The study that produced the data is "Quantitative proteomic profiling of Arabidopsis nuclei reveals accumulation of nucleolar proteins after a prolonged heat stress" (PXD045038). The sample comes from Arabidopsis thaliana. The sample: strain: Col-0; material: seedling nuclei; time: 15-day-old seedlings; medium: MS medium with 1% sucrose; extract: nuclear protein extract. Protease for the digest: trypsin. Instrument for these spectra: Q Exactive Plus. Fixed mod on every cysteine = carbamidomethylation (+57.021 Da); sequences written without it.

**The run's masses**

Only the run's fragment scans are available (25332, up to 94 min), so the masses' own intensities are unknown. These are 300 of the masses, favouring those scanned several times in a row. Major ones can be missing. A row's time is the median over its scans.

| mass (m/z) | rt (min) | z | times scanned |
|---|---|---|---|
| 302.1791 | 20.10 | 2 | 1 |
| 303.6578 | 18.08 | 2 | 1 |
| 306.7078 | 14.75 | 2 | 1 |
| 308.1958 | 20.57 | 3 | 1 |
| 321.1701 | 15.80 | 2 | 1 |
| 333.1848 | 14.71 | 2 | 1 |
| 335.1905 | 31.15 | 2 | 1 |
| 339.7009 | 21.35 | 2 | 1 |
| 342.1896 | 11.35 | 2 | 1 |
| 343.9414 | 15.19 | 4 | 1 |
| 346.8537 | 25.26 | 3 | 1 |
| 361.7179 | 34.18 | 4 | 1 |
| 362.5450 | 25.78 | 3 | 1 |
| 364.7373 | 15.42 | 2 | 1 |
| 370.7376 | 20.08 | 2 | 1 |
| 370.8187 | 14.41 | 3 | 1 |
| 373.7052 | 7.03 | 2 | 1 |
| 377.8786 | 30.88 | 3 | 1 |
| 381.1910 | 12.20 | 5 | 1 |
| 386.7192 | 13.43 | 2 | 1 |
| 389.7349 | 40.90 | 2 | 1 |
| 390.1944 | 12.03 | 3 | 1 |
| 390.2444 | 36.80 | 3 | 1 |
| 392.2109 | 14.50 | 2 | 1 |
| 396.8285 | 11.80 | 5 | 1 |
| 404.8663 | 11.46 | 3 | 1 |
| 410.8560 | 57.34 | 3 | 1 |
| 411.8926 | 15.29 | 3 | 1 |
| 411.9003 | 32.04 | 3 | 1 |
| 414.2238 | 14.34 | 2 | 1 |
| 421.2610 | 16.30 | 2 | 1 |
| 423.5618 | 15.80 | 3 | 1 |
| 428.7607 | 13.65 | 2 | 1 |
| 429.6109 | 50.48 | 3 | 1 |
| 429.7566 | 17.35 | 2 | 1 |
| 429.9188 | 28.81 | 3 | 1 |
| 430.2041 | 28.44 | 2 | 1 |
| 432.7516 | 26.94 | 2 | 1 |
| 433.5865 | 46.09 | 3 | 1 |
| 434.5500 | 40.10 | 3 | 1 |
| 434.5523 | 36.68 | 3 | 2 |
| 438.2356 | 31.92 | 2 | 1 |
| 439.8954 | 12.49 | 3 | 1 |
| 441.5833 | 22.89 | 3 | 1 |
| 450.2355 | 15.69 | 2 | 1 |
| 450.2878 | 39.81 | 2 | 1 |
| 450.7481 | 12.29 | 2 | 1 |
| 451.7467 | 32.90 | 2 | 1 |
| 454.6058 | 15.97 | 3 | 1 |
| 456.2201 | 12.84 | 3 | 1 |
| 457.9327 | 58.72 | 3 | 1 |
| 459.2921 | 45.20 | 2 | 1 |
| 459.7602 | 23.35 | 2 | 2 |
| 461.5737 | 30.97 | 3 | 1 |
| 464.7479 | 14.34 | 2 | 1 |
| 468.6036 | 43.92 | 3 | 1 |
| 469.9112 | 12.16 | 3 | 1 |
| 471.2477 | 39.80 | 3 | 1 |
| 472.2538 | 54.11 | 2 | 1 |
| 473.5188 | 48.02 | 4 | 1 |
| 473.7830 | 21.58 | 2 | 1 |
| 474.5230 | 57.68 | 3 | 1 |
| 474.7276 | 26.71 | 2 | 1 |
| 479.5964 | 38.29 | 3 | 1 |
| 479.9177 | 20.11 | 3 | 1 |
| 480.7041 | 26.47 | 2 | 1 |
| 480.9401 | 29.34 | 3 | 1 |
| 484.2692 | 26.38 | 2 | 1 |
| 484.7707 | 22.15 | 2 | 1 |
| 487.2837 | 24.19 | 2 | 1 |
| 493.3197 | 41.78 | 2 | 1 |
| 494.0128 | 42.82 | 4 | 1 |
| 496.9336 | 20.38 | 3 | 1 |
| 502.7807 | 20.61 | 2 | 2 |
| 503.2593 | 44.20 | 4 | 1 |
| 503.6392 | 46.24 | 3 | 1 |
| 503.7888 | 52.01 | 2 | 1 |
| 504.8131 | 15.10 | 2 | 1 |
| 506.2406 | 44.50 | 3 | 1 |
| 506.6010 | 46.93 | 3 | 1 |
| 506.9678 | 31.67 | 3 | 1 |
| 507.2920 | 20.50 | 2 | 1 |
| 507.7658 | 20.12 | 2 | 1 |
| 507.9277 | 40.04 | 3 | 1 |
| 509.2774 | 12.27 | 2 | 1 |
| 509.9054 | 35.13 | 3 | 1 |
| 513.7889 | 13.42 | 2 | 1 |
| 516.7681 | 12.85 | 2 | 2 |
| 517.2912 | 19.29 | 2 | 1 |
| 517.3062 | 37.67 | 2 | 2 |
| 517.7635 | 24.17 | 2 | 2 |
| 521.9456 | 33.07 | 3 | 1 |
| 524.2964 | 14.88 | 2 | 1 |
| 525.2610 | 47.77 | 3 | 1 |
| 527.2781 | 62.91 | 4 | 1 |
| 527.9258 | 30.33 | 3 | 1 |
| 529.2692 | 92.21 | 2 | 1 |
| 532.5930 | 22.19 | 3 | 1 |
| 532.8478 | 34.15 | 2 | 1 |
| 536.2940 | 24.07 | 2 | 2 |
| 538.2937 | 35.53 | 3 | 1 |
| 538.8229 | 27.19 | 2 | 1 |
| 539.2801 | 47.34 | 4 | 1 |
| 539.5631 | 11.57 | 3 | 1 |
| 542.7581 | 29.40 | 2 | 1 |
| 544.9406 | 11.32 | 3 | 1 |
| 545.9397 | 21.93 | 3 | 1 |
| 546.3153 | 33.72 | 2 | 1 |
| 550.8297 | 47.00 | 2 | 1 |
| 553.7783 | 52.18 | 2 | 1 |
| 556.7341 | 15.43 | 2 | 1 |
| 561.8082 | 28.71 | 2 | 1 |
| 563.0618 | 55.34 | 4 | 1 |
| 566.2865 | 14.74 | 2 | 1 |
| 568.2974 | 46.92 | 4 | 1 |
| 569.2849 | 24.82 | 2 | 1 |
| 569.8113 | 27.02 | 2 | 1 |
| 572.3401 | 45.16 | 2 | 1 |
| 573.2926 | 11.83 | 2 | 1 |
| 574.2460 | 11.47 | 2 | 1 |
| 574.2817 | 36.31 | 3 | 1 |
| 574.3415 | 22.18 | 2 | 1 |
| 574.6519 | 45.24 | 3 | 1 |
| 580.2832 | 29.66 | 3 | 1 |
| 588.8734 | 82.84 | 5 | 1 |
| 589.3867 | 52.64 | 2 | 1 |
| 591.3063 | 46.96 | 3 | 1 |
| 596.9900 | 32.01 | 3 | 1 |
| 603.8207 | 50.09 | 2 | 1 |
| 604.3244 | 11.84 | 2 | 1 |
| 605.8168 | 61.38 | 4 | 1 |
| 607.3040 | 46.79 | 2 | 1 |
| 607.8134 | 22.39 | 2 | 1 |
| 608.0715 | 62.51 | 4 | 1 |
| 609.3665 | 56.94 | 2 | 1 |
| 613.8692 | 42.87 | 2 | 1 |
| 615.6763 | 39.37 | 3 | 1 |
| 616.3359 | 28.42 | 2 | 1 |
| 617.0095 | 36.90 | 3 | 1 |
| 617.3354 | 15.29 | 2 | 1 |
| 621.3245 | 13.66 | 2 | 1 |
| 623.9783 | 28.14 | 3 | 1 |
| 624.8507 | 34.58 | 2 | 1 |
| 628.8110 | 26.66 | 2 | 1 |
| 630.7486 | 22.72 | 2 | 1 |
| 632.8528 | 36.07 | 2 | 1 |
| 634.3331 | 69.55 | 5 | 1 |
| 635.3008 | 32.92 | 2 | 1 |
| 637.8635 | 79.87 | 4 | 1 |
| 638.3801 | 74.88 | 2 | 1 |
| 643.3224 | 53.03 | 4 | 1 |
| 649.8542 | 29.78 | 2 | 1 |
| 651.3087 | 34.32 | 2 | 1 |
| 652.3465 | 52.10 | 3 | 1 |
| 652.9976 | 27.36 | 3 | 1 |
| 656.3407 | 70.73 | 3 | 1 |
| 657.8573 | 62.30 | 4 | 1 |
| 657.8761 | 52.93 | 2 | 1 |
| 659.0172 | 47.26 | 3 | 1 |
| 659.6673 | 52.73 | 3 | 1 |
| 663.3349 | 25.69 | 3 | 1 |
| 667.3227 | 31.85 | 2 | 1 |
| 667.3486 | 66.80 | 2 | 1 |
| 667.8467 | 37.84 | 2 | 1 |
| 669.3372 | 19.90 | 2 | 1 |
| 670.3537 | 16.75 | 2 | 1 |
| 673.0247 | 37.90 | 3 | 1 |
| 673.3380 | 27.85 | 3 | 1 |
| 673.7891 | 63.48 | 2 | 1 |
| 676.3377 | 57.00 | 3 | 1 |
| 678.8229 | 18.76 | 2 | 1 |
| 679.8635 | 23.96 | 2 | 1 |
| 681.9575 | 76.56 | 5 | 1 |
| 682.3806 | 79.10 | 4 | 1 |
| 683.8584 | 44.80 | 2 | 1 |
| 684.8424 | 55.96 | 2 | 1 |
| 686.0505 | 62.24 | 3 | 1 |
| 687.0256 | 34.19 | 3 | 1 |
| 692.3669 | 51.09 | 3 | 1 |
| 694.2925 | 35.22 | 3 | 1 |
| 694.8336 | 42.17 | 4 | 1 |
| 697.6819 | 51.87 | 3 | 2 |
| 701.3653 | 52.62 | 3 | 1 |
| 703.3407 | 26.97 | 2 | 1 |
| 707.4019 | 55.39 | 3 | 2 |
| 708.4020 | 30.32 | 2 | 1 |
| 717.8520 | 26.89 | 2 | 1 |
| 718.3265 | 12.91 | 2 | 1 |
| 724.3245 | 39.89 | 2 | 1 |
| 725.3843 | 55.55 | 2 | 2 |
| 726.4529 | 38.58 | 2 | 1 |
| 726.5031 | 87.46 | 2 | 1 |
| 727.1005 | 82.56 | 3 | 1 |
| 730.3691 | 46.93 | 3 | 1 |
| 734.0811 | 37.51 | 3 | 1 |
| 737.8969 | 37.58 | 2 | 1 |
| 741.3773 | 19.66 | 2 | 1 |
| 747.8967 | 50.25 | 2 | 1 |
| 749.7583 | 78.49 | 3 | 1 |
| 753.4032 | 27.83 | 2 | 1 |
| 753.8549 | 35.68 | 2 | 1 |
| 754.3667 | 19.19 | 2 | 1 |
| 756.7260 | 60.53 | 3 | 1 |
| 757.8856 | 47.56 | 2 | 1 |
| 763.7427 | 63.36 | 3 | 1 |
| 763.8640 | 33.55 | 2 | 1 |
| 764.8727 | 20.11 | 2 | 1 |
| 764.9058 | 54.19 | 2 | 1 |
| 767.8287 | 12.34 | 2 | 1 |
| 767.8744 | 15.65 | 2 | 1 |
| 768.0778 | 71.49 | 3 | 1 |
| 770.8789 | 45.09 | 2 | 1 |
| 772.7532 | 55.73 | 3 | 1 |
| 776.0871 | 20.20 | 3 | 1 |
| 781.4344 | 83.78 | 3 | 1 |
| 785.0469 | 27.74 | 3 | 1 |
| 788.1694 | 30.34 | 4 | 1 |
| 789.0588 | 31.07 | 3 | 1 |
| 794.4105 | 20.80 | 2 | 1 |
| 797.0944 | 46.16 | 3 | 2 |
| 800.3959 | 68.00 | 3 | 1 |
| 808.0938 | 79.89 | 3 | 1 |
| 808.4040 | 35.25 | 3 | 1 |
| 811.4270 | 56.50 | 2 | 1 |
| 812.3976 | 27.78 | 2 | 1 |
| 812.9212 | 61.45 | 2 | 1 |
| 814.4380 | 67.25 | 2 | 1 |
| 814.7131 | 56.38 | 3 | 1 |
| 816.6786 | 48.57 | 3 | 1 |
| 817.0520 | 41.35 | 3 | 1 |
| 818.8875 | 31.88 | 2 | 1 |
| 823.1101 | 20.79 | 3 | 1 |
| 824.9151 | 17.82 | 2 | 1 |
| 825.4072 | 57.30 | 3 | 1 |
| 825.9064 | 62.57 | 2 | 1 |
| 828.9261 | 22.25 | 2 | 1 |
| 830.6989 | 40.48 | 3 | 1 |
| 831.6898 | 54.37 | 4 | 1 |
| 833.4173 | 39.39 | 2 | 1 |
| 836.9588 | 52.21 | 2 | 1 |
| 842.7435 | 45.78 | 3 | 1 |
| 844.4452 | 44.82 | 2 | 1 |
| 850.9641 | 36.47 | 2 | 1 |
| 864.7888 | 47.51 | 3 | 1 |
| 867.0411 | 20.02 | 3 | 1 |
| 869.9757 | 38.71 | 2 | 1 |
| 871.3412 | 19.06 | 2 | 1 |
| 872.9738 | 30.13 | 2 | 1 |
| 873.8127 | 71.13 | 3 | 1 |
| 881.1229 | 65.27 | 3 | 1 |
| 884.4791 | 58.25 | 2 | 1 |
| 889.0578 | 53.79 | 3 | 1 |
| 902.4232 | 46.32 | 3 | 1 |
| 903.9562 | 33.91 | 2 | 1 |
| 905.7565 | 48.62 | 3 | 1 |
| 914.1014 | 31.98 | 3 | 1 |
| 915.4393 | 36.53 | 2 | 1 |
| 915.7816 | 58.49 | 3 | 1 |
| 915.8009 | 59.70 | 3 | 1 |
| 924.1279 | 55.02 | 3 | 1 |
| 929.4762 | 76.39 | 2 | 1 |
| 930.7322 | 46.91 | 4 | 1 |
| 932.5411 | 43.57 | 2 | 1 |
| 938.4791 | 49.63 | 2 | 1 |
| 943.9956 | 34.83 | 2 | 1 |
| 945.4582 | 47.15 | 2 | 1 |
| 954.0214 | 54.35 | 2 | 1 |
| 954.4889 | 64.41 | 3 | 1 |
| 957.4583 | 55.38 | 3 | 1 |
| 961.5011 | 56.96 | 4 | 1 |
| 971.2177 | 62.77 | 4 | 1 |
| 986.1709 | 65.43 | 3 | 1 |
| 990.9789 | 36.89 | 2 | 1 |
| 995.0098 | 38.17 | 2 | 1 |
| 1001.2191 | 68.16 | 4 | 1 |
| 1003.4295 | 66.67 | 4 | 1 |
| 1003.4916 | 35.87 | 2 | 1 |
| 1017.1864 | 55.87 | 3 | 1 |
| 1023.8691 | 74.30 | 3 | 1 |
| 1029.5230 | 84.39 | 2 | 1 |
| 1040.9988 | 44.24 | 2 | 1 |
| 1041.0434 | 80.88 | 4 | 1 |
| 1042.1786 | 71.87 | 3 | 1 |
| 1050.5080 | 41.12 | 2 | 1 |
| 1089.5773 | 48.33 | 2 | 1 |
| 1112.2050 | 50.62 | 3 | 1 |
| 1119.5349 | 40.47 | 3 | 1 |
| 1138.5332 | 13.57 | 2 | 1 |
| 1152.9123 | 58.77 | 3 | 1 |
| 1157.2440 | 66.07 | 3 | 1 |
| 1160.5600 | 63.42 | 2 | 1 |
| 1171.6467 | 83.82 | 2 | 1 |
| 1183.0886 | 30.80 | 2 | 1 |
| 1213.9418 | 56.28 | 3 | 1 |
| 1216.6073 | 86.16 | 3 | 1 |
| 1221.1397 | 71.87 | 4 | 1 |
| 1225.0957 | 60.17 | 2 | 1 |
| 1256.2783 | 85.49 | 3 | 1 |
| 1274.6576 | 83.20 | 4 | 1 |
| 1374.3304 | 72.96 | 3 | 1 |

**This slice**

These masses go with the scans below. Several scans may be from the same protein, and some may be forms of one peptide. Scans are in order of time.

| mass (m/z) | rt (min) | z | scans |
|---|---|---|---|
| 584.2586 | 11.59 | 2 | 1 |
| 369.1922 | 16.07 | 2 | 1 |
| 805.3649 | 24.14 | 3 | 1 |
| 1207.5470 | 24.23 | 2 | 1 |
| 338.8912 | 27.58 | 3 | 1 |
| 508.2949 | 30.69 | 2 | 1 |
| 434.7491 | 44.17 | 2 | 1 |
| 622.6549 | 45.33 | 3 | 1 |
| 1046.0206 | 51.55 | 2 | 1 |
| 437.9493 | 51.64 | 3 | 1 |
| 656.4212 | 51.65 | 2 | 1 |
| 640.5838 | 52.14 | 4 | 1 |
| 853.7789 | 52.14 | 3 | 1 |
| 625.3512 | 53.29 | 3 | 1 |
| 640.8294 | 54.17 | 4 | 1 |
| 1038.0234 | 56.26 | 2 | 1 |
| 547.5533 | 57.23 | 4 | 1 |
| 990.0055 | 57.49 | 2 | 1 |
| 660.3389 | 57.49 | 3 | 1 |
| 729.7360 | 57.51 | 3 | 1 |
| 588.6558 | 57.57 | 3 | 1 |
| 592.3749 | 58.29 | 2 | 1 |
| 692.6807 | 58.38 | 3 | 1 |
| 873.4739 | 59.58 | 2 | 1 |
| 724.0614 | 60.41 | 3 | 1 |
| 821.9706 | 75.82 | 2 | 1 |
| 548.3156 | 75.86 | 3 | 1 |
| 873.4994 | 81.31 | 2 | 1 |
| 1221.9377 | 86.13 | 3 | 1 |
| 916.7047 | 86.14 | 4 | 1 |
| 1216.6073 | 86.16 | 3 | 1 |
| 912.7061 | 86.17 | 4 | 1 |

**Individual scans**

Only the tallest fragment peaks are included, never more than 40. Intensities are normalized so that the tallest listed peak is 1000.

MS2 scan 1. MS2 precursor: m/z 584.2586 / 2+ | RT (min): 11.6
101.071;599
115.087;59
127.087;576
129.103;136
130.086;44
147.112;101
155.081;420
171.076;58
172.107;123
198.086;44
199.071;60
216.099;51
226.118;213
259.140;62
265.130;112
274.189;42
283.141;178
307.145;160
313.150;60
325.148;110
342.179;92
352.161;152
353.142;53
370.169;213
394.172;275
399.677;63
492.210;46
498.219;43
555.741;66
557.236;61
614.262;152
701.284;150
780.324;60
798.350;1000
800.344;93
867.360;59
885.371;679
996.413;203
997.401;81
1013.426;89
ID: GPQSPSGYSCK [99%]
Peak labels:
101.071	immonium Q
127.087	a2+
129.103	y1-H2O+
130.086	y1-NH3+
147.112	y1+
155.081	b2+
198.086	int(QS-H2O)
216.099	int(QS)
226.118	int(PQ)
265.130	b3-H2O+
283.141	b3+
307.145	y2+
313.150	int(PQS)
352.161	b4-H2O+
353.142	b4-NH3+
370.169	b4+
394.172	y3+
399.677	y7++
492.210	int(PSGYS)
498.219	y9-H2O++
555.741	y10++
557.236	y4+
614.262	y5+
701.284	y6+
780.324	y7-H2O+
798.350	y7+
867.360	y8-H2O+
885.371	y8+
996.413	y9-NH3+
1013.426	y9+

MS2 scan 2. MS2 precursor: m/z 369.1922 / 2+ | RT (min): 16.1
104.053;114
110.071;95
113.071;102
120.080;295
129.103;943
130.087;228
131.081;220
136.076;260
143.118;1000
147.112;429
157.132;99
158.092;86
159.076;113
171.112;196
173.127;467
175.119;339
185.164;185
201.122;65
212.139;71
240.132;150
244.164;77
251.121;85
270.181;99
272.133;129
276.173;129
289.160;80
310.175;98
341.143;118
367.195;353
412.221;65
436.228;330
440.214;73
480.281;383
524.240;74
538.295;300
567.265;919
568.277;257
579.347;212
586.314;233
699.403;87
ID: unidentified

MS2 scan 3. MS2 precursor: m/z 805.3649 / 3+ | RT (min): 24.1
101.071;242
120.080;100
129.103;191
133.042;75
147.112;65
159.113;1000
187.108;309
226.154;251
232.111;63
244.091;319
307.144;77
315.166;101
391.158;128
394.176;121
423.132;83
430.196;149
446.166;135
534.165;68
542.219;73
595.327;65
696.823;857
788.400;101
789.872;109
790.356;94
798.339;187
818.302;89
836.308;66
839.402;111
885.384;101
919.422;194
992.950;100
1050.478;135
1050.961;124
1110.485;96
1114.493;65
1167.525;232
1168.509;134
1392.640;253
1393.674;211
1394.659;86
Relative to scan 1, the neutral mass is about 1246.57 Da heavier. The peaks in common include that scan's y1+, y2+, y3+, y7+ and y8+.
ID: SVQDFCVADPKGPQSPSGYSCK [99%]
Peak labels:
101.071	immonium Q
120.080	immonium F
129.103	y1-H2O+
133.042	immonium C(cam)
147.112	y1+
159.113	a2+
187.108	b2+
226.154	int(PK)
244.091	int(QD)
307.144	y2+
315.166	b3+
391.158	y7-NH3++
394.176	y3+
423.132	int(DFC)
430.196	b4+
696.823	y13++
789.872	y15++
798.339	y7+
839.402	y16++
885.384	y8+
919.422	y17++
992.950	y18++
1050.478	y19++
1110.485	y10+
1114.493	y20++
1167.525	y11+
1392.640	y13+

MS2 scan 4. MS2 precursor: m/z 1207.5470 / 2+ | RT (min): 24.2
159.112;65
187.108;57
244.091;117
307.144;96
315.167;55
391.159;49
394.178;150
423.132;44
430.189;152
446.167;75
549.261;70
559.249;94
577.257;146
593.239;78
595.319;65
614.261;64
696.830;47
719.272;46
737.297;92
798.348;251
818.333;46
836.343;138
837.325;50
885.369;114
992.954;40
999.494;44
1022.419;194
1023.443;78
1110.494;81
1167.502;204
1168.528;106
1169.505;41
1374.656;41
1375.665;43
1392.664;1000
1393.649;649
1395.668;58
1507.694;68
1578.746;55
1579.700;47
The same neutral mass as scan 3, in a different charge state and at about the same time. Recurring here: scan 3's y3+, y7+, y8+, y10+, y11+, y13+, y13++ and y18++.
ID: SVQDFCVADPKGPQSPSGYSCK [99%]
Peak labels:
159.112	a2+
187.108	b2+
244.091	int(QD)
307.144	y2+
315.167	b3+
391.159	int(QDF)
394.178	y3+
423.132	int(DFC)
430.189	b4+
559.249	b5-H2O+
577.257	b5+
595.319	int(PKGPQS)
614.261	y5+
696.830	y13++
719.272	b6-H2O+
737.297	b6+
798.348	y7+
885.369	y8+
992.954	y18++
1022.419	b9+
1110.494	y10+
1167.502	y11+
1374.656	y13-H2O+
1375.665	y13-H2O+ M+1
1392.664	y13+
1507.694	y14+
1578.746	y15+

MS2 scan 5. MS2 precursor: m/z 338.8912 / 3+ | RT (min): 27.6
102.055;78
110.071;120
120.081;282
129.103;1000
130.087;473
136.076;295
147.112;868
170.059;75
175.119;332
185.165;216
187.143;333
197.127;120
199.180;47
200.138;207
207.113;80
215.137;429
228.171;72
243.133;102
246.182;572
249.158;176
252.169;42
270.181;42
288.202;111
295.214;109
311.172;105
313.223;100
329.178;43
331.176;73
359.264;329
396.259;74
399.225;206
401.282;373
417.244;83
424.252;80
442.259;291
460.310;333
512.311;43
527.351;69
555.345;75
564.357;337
ID: AKIEITLVK [99%]
Peak labels:
102.055	immonium E
129.103	y1-H2O+
130.087	y1-NH3+
147.112	y1+
200.138	b2+
228.171	y2-H2O+
246.182	y2+
295.214	b3-H2O+
313.223	b3+
359.264	y3+
424.252	b4-H2O+
442.259	b4+
460.310	y4+
527.351	a5+
555.345	b5+

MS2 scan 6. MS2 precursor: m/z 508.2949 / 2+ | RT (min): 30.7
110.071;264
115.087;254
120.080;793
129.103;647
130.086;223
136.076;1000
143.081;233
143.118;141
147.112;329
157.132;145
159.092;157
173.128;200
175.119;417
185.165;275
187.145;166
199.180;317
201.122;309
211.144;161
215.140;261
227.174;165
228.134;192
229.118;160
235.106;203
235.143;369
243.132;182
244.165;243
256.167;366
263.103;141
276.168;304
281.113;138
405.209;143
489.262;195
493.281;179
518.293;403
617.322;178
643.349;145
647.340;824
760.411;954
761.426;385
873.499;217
ID: AAILELETR [99%]
Peak labels:
115.087	a2+
143.081	b2+
175.119	y1+
256.167	b3+
276.168	y2+
405.209	y3+
518.293	y4+
647.340	y5+
760.411	y6+
873.499	y7+

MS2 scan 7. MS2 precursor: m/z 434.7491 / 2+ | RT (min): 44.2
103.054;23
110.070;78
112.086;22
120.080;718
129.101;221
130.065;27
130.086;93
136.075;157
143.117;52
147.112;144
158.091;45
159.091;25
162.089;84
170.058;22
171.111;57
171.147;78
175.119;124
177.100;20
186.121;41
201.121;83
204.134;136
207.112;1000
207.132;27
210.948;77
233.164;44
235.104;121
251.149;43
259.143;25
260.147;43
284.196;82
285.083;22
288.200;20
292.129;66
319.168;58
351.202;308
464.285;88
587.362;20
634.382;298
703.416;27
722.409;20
ID: SFGLIFGK [99%]
Peak labels:
120.080	immonium F
129.101	y1-H2O+
130.086	y1-NH3+
143.117	int(GL-CO)
147.112	y1+
171.111	int(GL)
204.134	y2+
207.112	a2+
235.104	b2+
284.196	int(GLI)
292.129	b3+
351.202	y3+
464.285	y4+
634.382	y6+

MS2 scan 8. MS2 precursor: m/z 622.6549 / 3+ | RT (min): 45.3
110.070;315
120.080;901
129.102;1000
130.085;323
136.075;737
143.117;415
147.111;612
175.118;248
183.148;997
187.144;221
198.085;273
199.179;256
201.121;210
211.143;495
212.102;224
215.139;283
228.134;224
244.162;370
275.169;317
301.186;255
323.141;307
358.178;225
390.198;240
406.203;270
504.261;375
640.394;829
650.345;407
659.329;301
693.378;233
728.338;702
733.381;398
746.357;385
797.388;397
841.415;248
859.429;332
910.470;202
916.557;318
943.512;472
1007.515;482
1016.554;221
ID: ANHPPAASLPLM(ox)FIDGAK [99%]
Peak labels:
110.070	immonium H
120.080	immonium F
129.102	y1-H2O+
130.085	y1-NH3+
147.111	y1+
183.148	int(LP-CO)
201.121	y2-NH3+
211.143	int(LP)
275.169	y3+
323.141	b3+
358.178	int(PLM(ox))
390.198	y4+
504.261	y9++
650.345	y6+
659.329	b7+
728.338	b8-H2O+
733.381	y7-CH4SO+
746.357	b8+
797.388	y7+
841.415	b9-H2O+
859.429	b9+
910.470	y8+
943.512	y9-CH4SO+
1007.515	y9+

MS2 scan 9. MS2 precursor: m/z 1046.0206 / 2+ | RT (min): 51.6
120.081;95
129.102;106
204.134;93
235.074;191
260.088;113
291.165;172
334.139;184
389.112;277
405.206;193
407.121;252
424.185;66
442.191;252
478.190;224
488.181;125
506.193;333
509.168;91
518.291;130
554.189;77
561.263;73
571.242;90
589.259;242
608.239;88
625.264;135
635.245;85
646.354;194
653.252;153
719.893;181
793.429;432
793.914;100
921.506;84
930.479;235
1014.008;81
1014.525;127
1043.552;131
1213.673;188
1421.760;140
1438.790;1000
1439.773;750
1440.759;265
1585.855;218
ID: GDSM(ox)VFPQGLLHFQLNSGK [99%]
Peak labels:
120.081	immonium F
129.102	y1-H2O+
204.134	y2+
235.074	int(SM(ox))
260.088	b3+
291.165	y3+
389.112	b4-H2O+
405.206	y4+
407.121	b4+
442.191	b5-CH4SO+
488.181	b5-H2O+
506.193	b5+
518.291	y5+
589.259	b6-CH4SO+
625.264	a6+
635.245	b6-H2O+
646.354	y6+
653.252	b6+
719.893	y13++
793.429	y7+
930.479	y8+
1043.552	y9+
1213.673	y11+
1421.760	y13-NH3+
1438.790	y13+
1585.855	y14+

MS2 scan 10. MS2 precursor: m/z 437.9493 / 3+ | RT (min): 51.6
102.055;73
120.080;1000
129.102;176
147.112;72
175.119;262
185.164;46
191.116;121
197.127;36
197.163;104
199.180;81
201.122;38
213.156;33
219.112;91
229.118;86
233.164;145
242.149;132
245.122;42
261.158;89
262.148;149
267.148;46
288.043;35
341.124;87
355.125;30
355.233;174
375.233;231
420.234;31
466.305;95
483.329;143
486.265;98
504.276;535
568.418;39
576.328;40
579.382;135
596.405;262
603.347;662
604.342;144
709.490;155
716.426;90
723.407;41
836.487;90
ID: KLLQLLVELSR [99%]
Peak labels:
102.055	immonium E
175.119	y1+
201.122	int(LS)
229.118	int(VE)
233.164	b4-H2O++
242.149	int(LQ)
245.122	y2-NH3+
262.148	y2+
355.233	int(LLQ)
375.233	y3+
466.305	b4-NH3+
483.329	b4+
486.265	y4-H2O+
504.276	y4+
568.418	a5+
579.382	b5-NH3+
596.405	b5+
603.347	y5+
709.490	b6+
716.426	y6+

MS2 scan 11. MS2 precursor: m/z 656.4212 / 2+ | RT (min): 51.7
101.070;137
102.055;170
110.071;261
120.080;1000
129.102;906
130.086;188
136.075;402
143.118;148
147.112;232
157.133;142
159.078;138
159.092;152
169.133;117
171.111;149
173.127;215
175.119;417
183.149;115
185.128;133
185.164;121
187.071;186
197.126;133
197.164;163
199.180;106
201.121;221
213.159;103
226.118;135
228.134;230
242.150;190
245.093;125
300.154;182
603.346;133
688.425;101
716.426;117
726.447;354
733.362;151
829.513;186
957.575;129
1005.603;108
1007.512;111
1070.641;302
The same neutral mass as scan 10, in a different charge state and at about the same time. The peaks in common include scan 10's y1+, y5+ and y6+.
ID: KLLQLLVELSR [90%]
Peak labels:
101.070	immonium Q
102.055	immonium E
175.119	y1+
603.346	y5+
716.426	y6+
829.513	y7+
957.575	y8+
1070.641	y9+

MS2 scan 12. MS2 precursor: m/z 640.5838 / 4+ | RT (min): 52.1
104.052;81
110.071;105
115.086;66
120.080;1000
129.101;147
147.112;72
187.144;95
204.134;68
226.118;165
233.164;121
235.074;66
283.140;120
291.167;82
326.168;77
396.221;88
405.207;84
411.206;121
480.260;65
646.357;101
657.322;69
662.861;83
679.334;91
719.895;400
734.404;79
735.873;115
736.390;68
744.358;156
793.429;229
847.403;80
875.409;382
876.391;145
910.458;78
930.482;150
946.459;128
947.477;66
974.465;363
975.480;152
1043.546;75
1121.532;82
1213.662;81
Compared with scan 9, this peptide measures about 468.28 Da heavier. The peaks in common include scan 9's y3+, y4+, y6+, y7+, y8+, y9+, y11+ and y13++. Moved by the same mass: scan 9's b4+ to 875.409 (b8+ here), b5+ to 974.465 (b9+ here), b6+ to 1121.532 (b10+ here).
ID: TLNRGDSMVFPQGLLHFQLNSGK [99%]
Peak labels:
104.052	immonium M
110.071	immonium H
120.080	immonium F
129.101	y1-H2O+
147.112	y1+
187.144	a2+
204.134	y2+
226.118	int(PQ)
283.140	int(PQG)
291.167	y3+
396.221	int(PQGL)
405.207	y4+
480.260	y13+++
646.357	y6+
657.322	b6+
662.861	y12-NH3++
719.895	y13++
744.358	b7+
793.429	y7+
847.403	a8+
875.409	b8+
930.482	y8+
974.465	b9+
1043.546	y9+
1121.532	b10+
1213.662	y11+

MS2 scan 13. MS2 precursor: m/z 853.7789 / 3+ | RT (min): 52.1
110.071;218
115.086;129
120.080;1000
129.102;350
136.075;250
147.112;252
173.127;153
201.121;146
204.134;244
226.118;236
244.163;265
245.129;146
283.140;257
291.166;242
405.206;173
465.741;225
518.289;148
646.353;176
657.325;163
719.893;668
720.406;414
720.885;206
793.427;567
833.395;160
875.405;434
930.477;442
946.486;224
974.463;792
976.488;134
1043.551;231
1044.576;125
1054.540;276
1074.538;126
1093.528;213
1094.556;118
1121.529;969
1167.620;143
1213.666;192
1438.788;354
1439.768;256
The same neutral mass as scan 12, in a different charge state and at about the same time. The peaks in common include that scan's y3+, y4+, y6+, y7+, y8+, y9+, y11+ and y13++.
ID: TLNRGDSMVFPQGLLHFQLNSGK [99%]
Peak labels:
110.071	immonium H
120.080	immonium F
129.102	y1-H2O+
147.112	y1+
204.134	y2+
226.118	int(PQ)
245.129	int(FP)
283.140	int(PQG)
291.166	y3+
405.206	y4+
465.741	y8++
518.289	y5+
646.353	y6+
657.325	b6+
719.893	y13++
793.427	y7+
875.405	b8+
930.477	y8+
974.463	b9+
1043.551	y9+
1121.529	b10+
1213.666	y11+
1438.788	y13+

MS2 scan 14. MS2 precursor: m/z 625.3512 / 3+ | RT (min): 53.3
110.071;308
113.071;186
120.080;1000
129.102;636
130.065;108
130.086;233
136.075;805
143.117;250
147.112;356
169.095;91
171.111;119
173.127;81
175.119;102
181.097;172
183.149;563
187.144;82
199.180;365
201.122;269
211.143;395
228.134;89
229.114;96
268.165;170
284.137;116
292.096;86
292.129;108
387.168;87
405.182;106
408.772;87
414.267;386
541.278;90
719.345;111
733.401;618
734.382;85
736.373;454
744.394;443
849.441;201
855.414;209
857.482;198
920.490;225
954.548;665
ID: KFAFQNLAPLGCLPAVK [90%]
Peak labels:
120.080	immonium F
129.102	y1-H2O+
130.086	y1-NH3+
147.112	y1+
268.165	int(PLG)
414.267	y4+
541.278	int(PLGCL)
719.345	b6-NH3+
736.373	b6+
744.394	y7+
857.482	y8+
920.490	b8+
954.548	y9+

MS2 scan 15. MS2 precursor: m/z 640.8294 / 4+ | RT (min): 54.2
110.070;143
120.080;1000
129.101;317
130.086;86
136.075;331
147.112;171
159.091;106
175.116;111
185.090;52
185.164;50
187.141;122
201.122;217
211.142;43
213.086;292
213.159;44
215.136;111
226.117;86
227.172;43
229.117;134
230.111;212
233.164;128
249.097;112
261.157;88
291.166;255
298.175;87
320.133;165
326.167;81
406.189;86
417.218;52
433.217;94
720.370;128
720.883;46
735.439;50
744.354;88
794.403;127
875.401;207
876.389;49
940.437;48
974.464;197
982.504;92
Against scan 13, this peptide measures about 0.97 Da heavier. Recurring here: scan 13's b8+, b9+, y1+ and y3+. Moved by the same mass, divided by the ion's charge: scan 13's y4+ to 406.189, y7+ to 794.403, y13++ to 720.370.
ID: TLNRGDSMVFPQGLLHFQLN(deam)SGK [90%]
Peak labels:
110.070	immonium H
120.080	immonium F
129.101	y1-H2O+
130.086	y1-NH3+
147.112	y1+
187.141	a2+
201.122	int(LN(deam)-CO)
215.136	b2+
226.117	int(PQ)
227.172	int(LL)
229.117	int(LN(deam))
291.166	y3+
406.189	y4+
720.370	y13++
744.354	b7+
794.403	y7+
875.401	b8+
974.464	b9+

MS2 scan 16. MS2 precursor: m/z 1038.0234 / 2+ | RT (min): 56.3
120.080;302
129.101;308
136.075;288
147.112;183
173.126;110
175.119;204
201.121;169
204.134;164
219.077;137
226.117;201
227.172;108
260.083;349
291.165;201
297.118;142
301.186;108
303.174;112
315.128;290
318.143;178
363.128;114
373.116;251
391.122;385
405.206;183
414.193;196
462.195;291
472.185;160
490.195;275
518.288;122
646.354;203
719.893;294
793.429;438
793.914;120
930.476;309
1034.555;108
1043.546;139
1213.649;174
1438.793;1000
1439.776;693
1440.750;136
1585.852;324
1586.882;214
Against scan 9, this peptide measures about 15.99 Da lighter. Shared peaks include that scan's y6+, y7+, y8+, y9+, y11+, y13+, y13++ and y14+. Shifted by that mass: scan 9's b4+ to 391.122, b5+ to 490.195.
ID: GDSMVFPQGLLHFQLNSGK [99%]
Peak labels:
120.080	immonium F
129.101	y1-H2O+
147.112	y1+
204.134	y2+
219.077	int(SM)
226.117	int(PQ)
227.172	int(LL)
260.083	b3+
291.165	y3+
373.116	b4-H2O+
391.122	b4+
405.206	y4+
472.185	b5-H2O+
490.195	b5+
518.288	y5+
646.354	y6+
719.893	y13++
793.429	y7+
930.476	y8+
1043.546	y9+
1213.649	y11+
1438.793	y13+
1585.852	y14+

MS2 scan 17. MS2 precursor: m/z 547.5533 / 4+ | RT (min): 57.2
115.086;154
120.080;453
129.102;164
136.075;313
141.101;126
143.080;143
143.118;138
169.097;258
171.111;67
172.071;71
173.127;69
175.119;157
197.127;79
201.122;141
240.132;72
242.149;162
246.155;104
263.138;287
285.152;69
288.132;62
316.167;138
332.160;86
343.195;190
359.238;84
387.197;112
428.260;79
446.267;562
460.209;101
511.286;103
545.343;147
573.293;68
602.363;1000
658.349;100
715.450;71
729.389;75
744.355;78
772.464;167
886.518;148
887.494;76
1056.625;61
ID: AAVTPAFAPAYAGINGLGVSLAR [99%]
Peak labels:
115.086	a2+
120.080	immonium F
136.075	immonium Y
141.101	int(PA-CO)
143.080	b2+
143.118	int(AV-CO)
169.097	int(PA)
171.111	int(AV)
172.071	int(NG)
173.127	int(VT-CO)
175.119	y1+
201.122	int(VT)
240.132	int(APA)
242.149	b3+
246.155	y2+
285.152	int(GIN)
316.167	int(PAF)
332.160	int(PAY)
343.195	b4+
359.238	y3+
428.260	y4-H2O+
446.267	y4+
511.286	b6+
545.343	y5+
602.363	y6+
658.349	b7+
715.450	y7+
729.389	b8+
772.464	y8+
886.518	y9+
1056.625	y11+

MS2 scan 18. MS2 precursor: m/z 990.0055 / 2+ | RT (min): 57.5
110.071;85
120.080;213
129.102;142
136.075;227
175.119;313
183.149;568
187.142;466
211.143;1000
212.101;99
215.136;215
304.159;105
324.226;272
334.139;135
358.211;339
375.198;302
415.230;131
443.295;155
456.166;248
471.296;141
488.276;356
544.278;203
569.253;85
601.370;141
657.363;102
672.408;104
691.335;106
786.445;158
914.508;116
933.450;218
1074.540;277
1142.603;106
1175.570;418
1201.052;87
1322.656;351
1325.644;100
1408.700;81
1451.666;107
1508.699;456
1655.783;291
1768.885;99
ID: IPLFGEFTCQNAILAER [99%]
Peak labels:
120.080	immonium F
175.119	y1+
183.149	a2+
211.143	b2+
304.159	y2+
324.226	b3+
334.139	int(FGE)
358.211	int(PLF)
375.198	y3+
415.230	int(PLFG)
471.296	b4+
488.276	y4+
544.278	int(PLFGE)
601.370	y5+
657.363	b6+
672.408	y6+
786.445	y7+
914.508	y8+
933.450	y16++
1074.540	y9+
1175.570	y10+
1322.656	y11+
1451.666	y12+
1508.699	y13+
1655.783	y14+
1768.885	y15+

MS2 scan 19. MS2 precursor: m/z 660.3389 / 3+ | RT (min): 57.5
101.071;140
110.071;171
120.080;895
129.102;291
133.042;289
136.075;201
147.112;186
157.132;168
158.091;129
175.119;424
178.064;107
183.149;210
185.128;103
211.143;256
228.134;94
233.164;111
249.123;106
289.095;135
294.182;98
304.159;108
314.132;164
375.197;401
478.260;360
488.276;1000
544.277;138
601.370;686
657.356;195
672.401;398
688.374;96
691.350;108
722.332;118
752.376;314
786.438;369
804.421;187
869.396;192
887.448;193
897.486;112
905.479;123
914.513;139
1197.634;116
The same neutral mass as scan 18, at another charge and at about the same time. Recurring here: scan 18's y1+, y2+, y3+, y4+, y5+, y6+, y7+ and y8+.
ID: IPLFGEFTCQNAILAER [99%]
Peak labels:
101.071	immonium Q
120.080	immonium F
133.042	immonium C(cam)
157.132	int(AI-CO)
158.091	y1-NH3+
175.119	y1+
183.149	a2+
185.128	int(AI)
211.143	b2+
249.123	int(FT)
289.095	int(CQ)
304.159	y2+
375.197	y3+
488.276	y4+
544.277	int(PLFGE)
601.370	y5+
657.356	b6+
672.401	y6+
786.438	y7+
804.421	b7+
897.486	y8-NH3+
905.479	b8+
914.513	y8+

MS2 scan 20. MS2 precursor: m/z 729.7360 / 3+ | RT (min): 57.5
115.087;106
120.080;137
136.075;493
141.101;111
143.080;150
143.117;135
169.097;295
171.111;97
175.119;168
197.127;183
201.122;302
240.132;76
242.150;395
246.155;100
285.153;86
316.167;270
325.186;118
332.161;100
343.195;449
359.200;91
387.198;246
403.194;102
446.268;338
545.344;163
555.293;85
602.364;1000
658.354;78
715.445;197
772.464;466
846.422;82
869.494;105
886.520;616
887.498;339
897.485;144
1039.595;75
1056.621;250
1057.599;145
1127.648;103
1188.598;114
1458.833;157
Same neutral mass as scan 17, at another charge and at about the same time. Shared peaks include scan 17's y2+, y4+, y5+, y6+, y7+, y8+, y9+ and y11+.
ID: AAVTPAFAPAYAGINGLGVSLAR [99%]
Peak labels:
115.087	a2+
120.080	immonium F
136.075	immonium Y
141.101	int(PA-CO)
143.080	b2+
143.117	int(AV-CO)
169.097	int(PA)
171.111	int(AV)
175.119	y1+
201.122	int(VT)
240.132	int(APA)
242.150	b3+
246.155	y2+
285.153	int(GIN)
316.167	int(PAF)
325.186	b4-H2O+
332.161	int(PAY)
343.195	b4+
403.194	int(APAY)
446.268	y4+
545.344	y5+
555.293	int(PAFAPA)
602.364	y6+
658.354	b7+
715.445	y7+
772.464	y8+
869.494	y9-NH3+
886.520	y9+
897.485	b10+
1039.595	y11-NH3+
1056.621	y11+
1127.648	y12+
1188.598	b13+
1458.833	y15+

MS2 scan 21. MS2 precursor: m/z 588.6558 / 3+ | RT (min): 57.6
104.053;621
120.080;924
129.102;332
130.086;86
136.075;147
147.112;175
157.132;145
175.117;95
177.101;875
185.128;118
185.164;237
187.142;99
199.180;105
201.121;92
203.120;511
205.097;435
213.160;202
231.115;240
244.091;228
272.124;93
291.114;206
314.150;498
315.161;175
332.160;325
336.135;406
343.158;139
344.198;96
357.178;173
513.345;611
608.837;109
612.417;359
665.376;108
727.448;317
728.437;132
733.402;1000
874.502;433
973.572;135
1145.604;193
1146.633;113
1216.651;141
ID: GFMVLAGDVFDVPIRK [99%]
Peak labels:
104.053	immonium M
120.080	immonium F
129.102	y1-H2O+
130.086	y1-NH3+
147.112	y1+
157.132	int(LA-CO)
177.101	a2+
185.128	int(LA)
185.164	int(VL-CO)
203.120	int(MV-CO)
205.097	b2+
213.160	int(VL)
231.115	int(MV)
244.091	int(AGD)
272.124	int(GDV)
336.135	b3+
343.158	int(AGDV)
344.198	int(MVL)
357.178	int(LAGD)
513.345	y4+
608.837	y11++
612.417	y5+
665.376	y12++
727.448	y6+
874.502	y7+
973.572	y8+
1145.604	y10+
1216.651	y11+

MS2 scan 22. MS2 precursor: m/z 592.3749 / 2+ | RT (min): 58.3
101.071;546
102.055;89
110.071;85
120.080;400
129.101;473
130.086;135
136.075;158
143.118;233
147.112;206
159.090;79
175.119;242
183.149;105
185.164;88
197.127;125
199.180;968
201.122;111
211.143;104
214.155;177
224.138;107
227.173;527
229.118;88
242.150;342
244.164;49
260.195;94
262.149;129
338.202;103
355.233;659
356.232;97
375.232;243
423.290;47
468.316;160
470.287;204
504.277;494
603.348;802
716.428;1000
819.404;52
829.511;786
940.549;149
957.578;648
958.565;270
Relative to scan 10, this peptide measures about 128.09 Da lighter. The peaks in common include scan 10's y1+, y2+, y3+, y4+, y5+ and y6+. Shifted by that mass: that scan's b4+ to 355.233 (b3+ here), b5+ to 468.316 (b4+ here).
ID: LLQLLVELSR [99%]
Peak labels:
101.071	immonium Q
102.055	immonium E
175.119	y1+
199.180	a2+
201.122	int(LS)
214.155	int(LQ-CO)
227.173	b2+
229.118	int(VE)
242.150	int(LQ)
262.149	y2+
338.202	b3-NH3+
355.233	b3+
375.232	y3+
468.316	b4+
470.287	y8-H2O++
504.277	y4+
603.348	y5+
716.428	y6+
829.511	y7+
940.549	y8-NH3+
957.578	y8+

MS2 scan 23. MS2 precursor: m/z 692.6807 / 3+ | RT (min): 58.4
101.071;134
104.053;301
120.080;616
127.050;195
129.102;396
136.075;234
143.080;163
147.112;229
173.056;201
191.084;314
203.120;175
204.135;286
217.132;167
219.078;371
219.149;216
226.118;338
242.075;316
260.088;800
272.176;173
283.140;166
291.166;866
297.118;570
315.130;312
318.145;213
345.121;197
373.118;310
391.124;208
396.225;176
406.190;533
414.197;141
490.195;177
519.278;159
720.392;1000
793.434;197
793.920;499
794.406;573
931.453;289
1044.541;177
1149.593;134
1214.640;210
Compared with scan 16, this peptide measures about 0.99 Da heavier. Recurring here: scan 16's b3+, b4+, b5+, y1+, y2+ and y3+. Moved by the same mass: that scan's y4+ to 406.190, y5+ to 519.278, y7+ to 794.406, y8+ to 931.453, y9+ to 1044.541.
ID: GDSMVFPQGLLHFQLN(deam)SGK [99%]
Peak labels:
101.071	immonium Q
104.053	immonium M
120.080	immonium F
129.102	y1-H2O+
147.112	y1+
173.056	b2+
191.084	int(SM-CO)
204.135	y2+
219.078	int(SM)
226.118	int(PQ)
242.075	b3-H2O+
260.088	b3+
283.140	int(PQG)
291.166	y3+
373.118	b4-H2O+
391.124	b4+
396.225	int(PQGL)
406.190	y4+
490.195	b5+
519.278	y5+
720.392	y13++
793.920	y14++
794.406	y7+
931.453	y8+
1044.541	y9+
1214.640	y11+

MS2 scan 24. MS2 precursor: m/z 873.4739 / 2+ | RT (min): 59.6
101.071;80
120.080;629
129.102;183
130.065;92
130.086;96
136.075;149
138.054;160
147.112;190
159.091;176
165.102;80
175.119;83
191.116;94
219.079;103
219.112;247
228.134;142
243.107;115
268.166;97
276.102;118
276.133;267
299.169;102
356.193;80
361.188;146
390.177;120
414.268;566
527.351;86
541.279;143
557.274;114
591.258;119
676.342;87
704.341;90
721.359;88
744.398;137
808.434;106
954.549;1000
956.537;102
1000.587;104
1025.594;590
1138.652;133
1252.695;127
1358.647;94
Compared with scan 14, this peptide measures about 128.10 Da lighter. The peaks in common include scan 14's y1+, y4+, y7+ and y9+.
ID: FAFQNLAPLGCLPAVK [99%]
Peak labels:
101.071	immonium Q
120.080	immonium F
129.102	y1-H2O+
130.086	y1-NH3+
147.112	y1+
191.116	a2+
219.112	b2+
228.134	int(NL)
243.107	int(QN)
268.166	int(PLG)
276.133	int(FQ)
299.169	int(NLA)
414.268	y4+
527.351	y5+
541.279	int(PLGCL)
591.258	b5-NH3+
704.341	b6-NH3+
721.359	b6+
744.398	y7+
954.549	y9+
1138.652	y11+
1252.695	y12+

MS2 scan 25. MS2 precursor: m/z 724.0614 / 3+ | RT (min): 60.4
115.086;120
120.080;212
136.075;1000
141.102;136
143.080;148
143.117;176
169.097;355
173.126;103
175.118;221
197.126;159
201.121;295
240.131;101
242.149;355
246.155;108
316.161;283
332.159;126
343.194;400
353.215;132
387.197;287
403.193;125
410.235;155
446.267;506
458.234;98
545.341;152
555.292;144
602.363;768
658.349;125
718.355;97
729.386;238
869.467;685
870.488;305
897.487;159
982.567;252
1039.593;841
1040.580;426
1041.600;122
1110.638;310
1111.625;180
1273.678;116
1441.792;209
Relative to scan 17, this peptide measures about 17.02 Da lighter. The peaks in common include scan 17's b4+, b7+, b8+, y1+, y2+, y4+, y5+ and y6+. Moved by the same mass: scan 17's y11+ to 1039.593.
ID: AAVTPAFAPAYAGIN(-nh3)GLGVSLAR [70%]
Peak labels:
115.086	a2+
120.080	immonium F
136.075	immonium Y
141.102	int(PA-CO)
143.080	b2+
169.097	int(PA)
173.126	int(VT-CO)
175.118	y1+
201.121	int(VT)
240.131	int(APA)
242.149	b3+
246.155	y2+
332.159	int(PAY)
343.194	b4+
403.193	int(APAY)
446.267	y4+
545.341	y5+
555.292	int(PAFAPA)
602.363	y6+
658.349	b7+
729.386	b8+
869.467	y9+
897.487	b10+
982.567	y10+
1039.593	y11+
1110.638	y12+
1273.678	y13+
1441.792	y15+

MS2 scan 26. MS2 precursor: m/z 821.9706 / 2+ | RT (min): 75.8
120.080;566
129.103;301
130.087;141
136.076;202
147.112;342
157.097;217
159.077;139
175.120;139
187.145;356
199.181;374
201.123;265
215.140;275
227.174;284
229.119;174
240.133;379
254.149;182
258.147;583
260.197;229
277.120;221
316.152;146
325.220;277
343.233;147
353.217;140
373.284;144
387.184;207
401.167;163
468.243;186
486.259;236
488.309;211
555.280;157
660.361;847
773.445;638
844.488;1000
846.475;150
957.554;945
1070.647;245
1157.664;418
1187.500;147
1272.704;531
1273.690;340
ID: VGTLDSLLALGDDLLK [99%]
Peak labels:
129.103	a2+
130.087	y1-NH3+
147.112	y1+
157.097	b2+
159.077	int(GT)
187.145	int(TL-CO)
199.181	int(LL-CO)
201.123	int(SL)
215.140	int(TL)
227.174	int(LL)
229.119	int(LD)
240.133	b3-H2O+
258.147	b3+
260.197	y2+
316.152	int(LDS)
353.217	b4-H2O+
373.284	y3+
401.167	int(LGDD)
468.243	b5-H2O+
486.259	b5+
488.309	y4+
555.280	b6-H2O+
660.361	y6+
773.445	y7+
844.488	y8+
957.554	y9+
1070.647	y10+
1157.664	y11+
1272.704	y12+

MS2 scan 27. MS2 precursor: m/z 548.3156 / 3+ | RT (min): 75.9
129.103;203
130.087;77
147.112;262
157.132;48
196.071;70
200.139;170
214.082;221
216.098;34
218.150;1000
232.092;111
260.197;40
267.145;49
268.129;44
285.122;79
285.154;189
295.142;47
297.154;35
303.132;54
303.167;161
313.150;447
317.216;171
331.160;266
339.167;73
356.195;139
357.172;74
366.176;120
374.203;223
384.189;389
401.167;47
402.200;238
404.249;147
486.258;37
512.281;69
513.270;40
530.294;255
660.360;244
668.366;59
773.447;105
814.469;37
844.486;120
Same neutral mass as scan 26, in a different charge state and at about the same time. Recurring here: that scan's b5+, y1+, y2+, y6+, y7+ and y8+.
ID: VGTLDSLLALGDDLLK [90%]
Peak labels:
129.103	a2+
130.087	y1-NH3+
147.112	y1+
260.197	y2+
486.258	b5+
660.360	y6+
668.366	b7-H2O+
773.447	y7+
844.486	y8+

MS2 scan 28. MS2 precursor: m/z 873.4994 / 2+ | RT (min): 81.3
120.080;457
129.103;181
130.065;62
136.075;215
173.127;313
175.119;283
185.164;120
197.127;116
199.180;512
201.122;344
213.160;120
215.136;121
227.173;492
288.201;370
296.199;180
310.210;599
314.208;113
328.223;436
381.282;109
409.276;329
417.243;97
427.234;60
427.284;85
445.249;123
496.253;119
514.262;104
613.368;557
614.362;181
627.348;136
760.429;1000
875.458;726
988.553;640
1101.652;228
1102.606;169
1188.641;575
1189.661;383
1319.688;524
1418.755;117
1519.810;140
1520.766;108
ID: ILTVMSLLDFPVEIR [99%]
Peak labels:
120.080	immonium F
173.127	int(TV-CO)
175.119	y1+
197.127	int(PV)
199.180	a2+
201.122	int(TV)
215.136	int(LT)
227.173	b2+
288.201	y2+
310.210	b3-H2O+
314.208	int(LTV)
328.223	b3+
409.276	b4-H2O+
417.243	y3+
427.284	b4+
613.368	y5+
627.348	b6-H2O+
760.429	y6+
875.458	y7+
988.553	y8+
1101.652	y9+
1188.641	y10+
1319.688	y11+
1418.755	y12+
1519.810	y13+

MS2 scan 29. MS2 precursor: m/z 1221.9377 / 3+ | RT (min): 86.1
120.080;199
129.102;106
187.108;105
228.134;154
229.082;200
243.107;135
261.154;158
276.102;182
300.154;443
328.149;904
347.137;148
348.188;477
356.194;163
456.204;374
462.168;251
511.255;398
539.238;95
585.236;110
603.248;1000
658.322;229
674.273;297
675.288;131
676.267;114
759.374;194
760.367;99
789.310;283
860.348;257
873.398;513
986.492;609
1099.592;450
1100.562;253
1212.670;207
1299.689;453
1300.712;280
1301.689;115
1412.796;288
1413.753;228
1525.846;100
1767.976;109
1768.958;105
ID: (ac)-ADVQM(ox)ADAETFAFQAEINQLLSLIINTFYSNK [99%]
Peak labels:
120.080	immonium F
129.102	y1-H2O+
228.134	int(VQ)
229.082	b2+
243.107	int(NQ)
261.154	y2+
276.102	int(QM(ox))
300.154	a3+
328.149	b3+
347.137	int(QM(ox)A)
348.188	y3+
356.194	int(INQ)
456.204	b4+
462.168	int(QM(ox)AD)
511.255	y4+
585.236	b5-H2O+
603.248	b5+
658.322	y5+
674.273	b6+
759.374	y6+
789.310	b7+
860.348	b8+
873.398	y7+
986.492	y8+
1099.592	y9+
1212.670	y10+
1299.689	y11+
1412.796	y12+
1525.846	y13+
1767.976	y15+

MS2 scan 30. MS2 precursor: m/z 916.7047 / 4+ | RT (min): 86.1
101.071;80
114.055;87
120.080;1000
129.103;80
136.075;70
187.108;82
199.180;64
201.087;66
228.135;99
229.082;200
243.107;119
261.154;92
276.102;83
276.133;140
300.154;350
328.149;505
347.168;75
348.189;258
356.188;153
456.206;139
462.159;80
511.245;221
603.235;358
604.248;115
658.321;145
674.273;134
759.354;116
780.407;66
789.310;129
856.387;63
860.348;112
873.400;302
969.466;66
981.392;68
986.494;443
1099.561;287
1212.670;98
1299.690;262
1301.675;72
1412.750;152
The same neutral mass as scan 29, in a different charge state and at about the same time. The peaks in common include that scan's y2+, y3+, y4+, y5+, y7+, y8+, y10+ and y11+.
ID: (ac)-ADVQM(ox)ADAETFAFQAEINQLLSLIINTFYSNK [99%]
Peak labels:
101.071	immonium Q
114.055	b1+
120.080	immonium F
129.103	y1-H2O+
136.075	immonium Y
201.087	a2+
228.135	int(VQ)
229.082	b2+
243.107	int(NQ)
261.154	y2+
276.102	int(QM(ox))
276.133	int(FQ)
300.154	a3+
328.149	b3+
347.168	int(AFQ)
348.189	y3+
456.206	b4+
511.245	y4+
603.235	b5+
658.321	y5+
674.273	b6+
759.354	y6+
789.310	b7+
856.387	y7-NH3+
860.348	b8+
873.400	y7+
969.466	y8-NH3+
986.494	y8+
1099.561	y9+
1212.670	y10+
1299.690	y11+

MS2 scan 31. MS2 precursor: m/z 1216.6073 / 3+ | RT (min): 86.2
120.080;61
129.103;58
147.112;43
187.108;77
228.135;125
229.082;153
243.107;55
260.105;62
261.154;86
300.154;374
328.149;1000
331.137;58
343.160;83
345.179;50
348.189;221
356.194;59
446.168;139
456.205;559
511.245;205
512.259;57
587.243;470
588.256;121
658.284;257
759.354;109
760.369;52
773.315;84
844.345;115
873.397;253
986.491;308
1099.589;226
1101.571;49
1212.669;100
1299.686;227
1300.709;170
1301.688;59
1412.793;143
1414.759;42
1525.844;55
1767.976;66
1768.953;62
Compared with scan 30, the neutral mass is about 15.99 Da lighter. Recurring here: that scan's y2+, y3+, y4+, y6+, y7+, y8+, y10+ and y11+. Shifted by that mass: that scan's b5+ to 587.243, b6+ to 658.284, b7+ to 773.315, b8+ to 844.345.
ID: (ac)-ADVQMADAETFAFQAEINQLLSLIINTFYSNK [99%]
Peak labels:
120.080	immonium F
129.103	y1-H2O+
147.112	y1+
228.135	int(VQ)
229.082	b2+
243.107	int(NQ)
260.105	int(QM)
261.154	y2+
300.154	a3+
328.149	b3+
343.160	int(DVQ)
348.189	y3+
356.194	int(INQ)
446.168	int(QMAD)
456.205	b4+
511.245	y4+
587.243	b5+
658.284	b6+
759.354	y6+
773.315	b7+
844.345	b8+
873.397	y7+
986.491	y8+
1099.589	y9+
1212.669	y10+
1299.686	y11+
1412.793	y12+
1525.844	y13+
1767.976	y15+

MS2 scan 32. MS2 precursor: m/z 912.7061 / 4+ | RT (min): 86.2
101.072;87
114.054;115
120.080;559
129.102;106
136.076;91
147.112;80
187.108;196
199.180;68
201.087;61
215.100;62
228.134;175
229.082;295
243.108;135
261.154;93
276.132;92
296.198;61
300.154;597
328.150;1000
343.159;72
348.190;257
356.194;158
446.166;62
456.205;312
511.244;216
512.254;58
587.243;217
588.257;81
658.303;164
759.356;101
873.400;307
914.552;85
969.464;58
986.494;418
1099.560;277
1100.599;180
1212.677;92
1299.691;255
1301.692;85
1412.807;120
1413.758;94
The same neutral mass as scan 31, at another charge and at about the same time. Recurring here: that scan's y2+, y3+, y4+, y6+, y7+, y8+, y10+ and y11+.
ID: (ac)-ADVQMADAETFAFQAEINQLLSLIINTFYSNK [90%]
Peak labels:
101.072	immonium Q
114.054	b1+
120.080	immonium F
129.102	y1-H2O+
136.076	immonium Y
147.112	y1+
187.108	int(DV-CO)
201.087	a2+
215.100	int(DV)
228.134	int(VQ)
229.082	b2+
243.108	int(NQ)
261.154	y2+
276.132	int(FQ)
300.154	a3+
328.150	b3+
343.159	int(DVQ)
348.190	y3+
356.194	int(INQ)
446.166	int(QMAD)
456.205	b4+
511.244	y4+
587.243	b5+
759.356	y6+
873.400	y7+
969.464	y8-NH3+
986.494	y8+
1099.560	y9+
1212.677	y10+
1299.691	y11+

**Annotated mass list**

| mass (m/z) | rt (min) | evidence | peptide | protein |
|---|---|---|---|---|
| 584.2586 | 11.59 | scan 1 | GPQSPSGYSCK | GER3 |
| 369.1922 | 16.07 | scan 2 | unassigned | - |
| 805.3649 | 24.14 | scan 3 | SVQDFCVADPKGPQSPSGYSCK | GER3 |
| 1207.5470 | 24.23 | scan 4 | SVQDFCVADPKGPQSPSGYSCK | GER3 |
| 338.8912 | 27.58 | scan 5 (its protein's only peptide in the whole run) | AKIEITLVK | At2g34160 (rests on one peptide) |
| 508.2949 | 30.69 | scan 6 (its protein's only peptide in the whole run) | AAILELETR | ECH2 (rests on one peptide) |
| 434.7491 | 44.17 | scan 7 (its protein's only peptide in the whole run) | SFGLIFGK | ABCI11 (rests on one peptide) |
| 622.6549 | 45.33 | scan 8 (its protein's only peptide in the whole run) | ANHPPAASLPLM(ox)FIDGAK | HPP transmembrane region domain-containing protein (Q8LAK4) (rests on one peptide) |
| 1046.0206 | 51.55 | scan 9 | GDSM(ox)VFPQGLLHFQLNSGK | GER3 |
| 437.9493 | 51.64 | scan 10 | KLLQLLVELSR | MVP1 |
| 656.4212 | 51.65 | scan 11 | KLLQLLVELSR | MVP1 |
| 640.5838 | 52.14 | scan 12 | TLNRGDSMVFPQGLLHFQLNSGK | GER3 |
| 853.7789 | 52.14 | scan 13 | TLNRGDSMVFPQGLLHFQLNSGK | GER3 |
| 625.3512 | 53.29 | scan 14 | KFAFQNLAPLGCLPAVK | MVP1 |
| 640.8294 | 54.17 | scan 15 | TLNRGDSMVFPQGLLHFQLN(deam)SGK | GER3 |
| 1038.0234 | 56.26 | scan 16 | GDSMVFPQGLLHFQLNSGK | GER3 |
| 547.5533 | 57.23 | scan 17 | AAVTPAFAPAYAGINGLGVSLAR | GER3 |
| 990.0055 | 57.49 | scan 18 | IPLFGEFTCQNAILAER | hypothetical protein (A0A178W824) |
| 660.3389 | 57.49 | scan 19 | IPLFGEFTCQNAILAER | hypothetical protein (A0A178W824) |
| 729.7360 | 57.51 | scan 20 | AAVTPAFAPAYAGINGLGVSLAR | GER3 |
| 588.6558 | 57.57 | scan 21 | GFMVLAGDVFDVPIRK | Large ribosomal subunit protein uL4m (A0A654EZG3) |
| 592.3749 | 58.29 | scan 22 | LLQLLVELSR | MVP1 |
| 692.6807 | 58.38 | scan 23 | GDSMVFPQGLLHFQLN(deam)SGK | GER3 |
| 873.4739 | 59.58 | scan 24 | FAFQNLAPLGCLPAVK | MVP1 |
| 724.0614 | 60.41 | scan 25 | AAVTPAFAPAYAGIN(-nh3)GLGVSLAR (uncertain) | GER3, if the peptide is right |
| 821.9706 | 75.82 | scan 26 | VGTLDSLLALGDDLLK | VHA-C |
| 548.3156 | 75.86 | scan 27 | VGTLDSLLALGDDLLK | VHA-C |
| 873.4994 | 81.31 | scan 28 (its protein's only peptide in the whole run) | ILTVMSLLDFPVEIR | RPL5 (rests on one peptide) |
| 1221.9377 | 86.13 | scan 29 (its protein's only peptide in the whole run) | (ac)-ADVQM(ox)ADAETFAFQAEINQLLSLIINTFYSNK | Histidine kinase/HSP90-like ATPase domain-containing protein (A0A5S9YDN3) (rests on one peptide) |
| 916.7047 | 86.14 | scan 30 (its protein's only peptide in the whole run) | (ac)-ADVQM(ox)ADAETFAFQAEINQLLSLIINTFYSNK | Histidine kinase/HSP90-like ATPase domain-containing protein (A0A5S9YDN3) (rests on one peptide) |
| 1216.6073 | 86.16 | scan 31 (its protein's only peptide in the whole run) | (ac)-ADVQMADAETFAFQAEINQLLSLIINTFYSNK | Histidine kinase/HSP90-like ATPase domain-containing protein (A0A5S9YDN3) (rests on one peptide) |
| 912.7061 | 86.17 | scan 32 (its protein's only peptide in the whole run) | (ac)-ADVQMADAETFAFQAEINQLLSLIINTFYSNK | Histidine kinase/HSP90-like ATPase domain-containing protein (A0A5S9YDN3) (rests on one peptide) |

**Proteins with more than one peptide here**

- Scans 1, 3, 4, 9, 12, 13, 15, 16, 17, 20 and 23: 5 peptides of Germin-like protein subfamily 3 member 3 (GER3, P94072). These scans cover residues 21-42, 69-91 and 134-156 of its 211 residues. Scan 25 may belong here too.
- Scans 10, 11, 14, 22 and 24: 4 peptides of Inactive GDSL esterase/lipase-like protein 25 (MVP1, Q7XA74). These scans cover residues 217-233 and 256-266 of its 417 residues.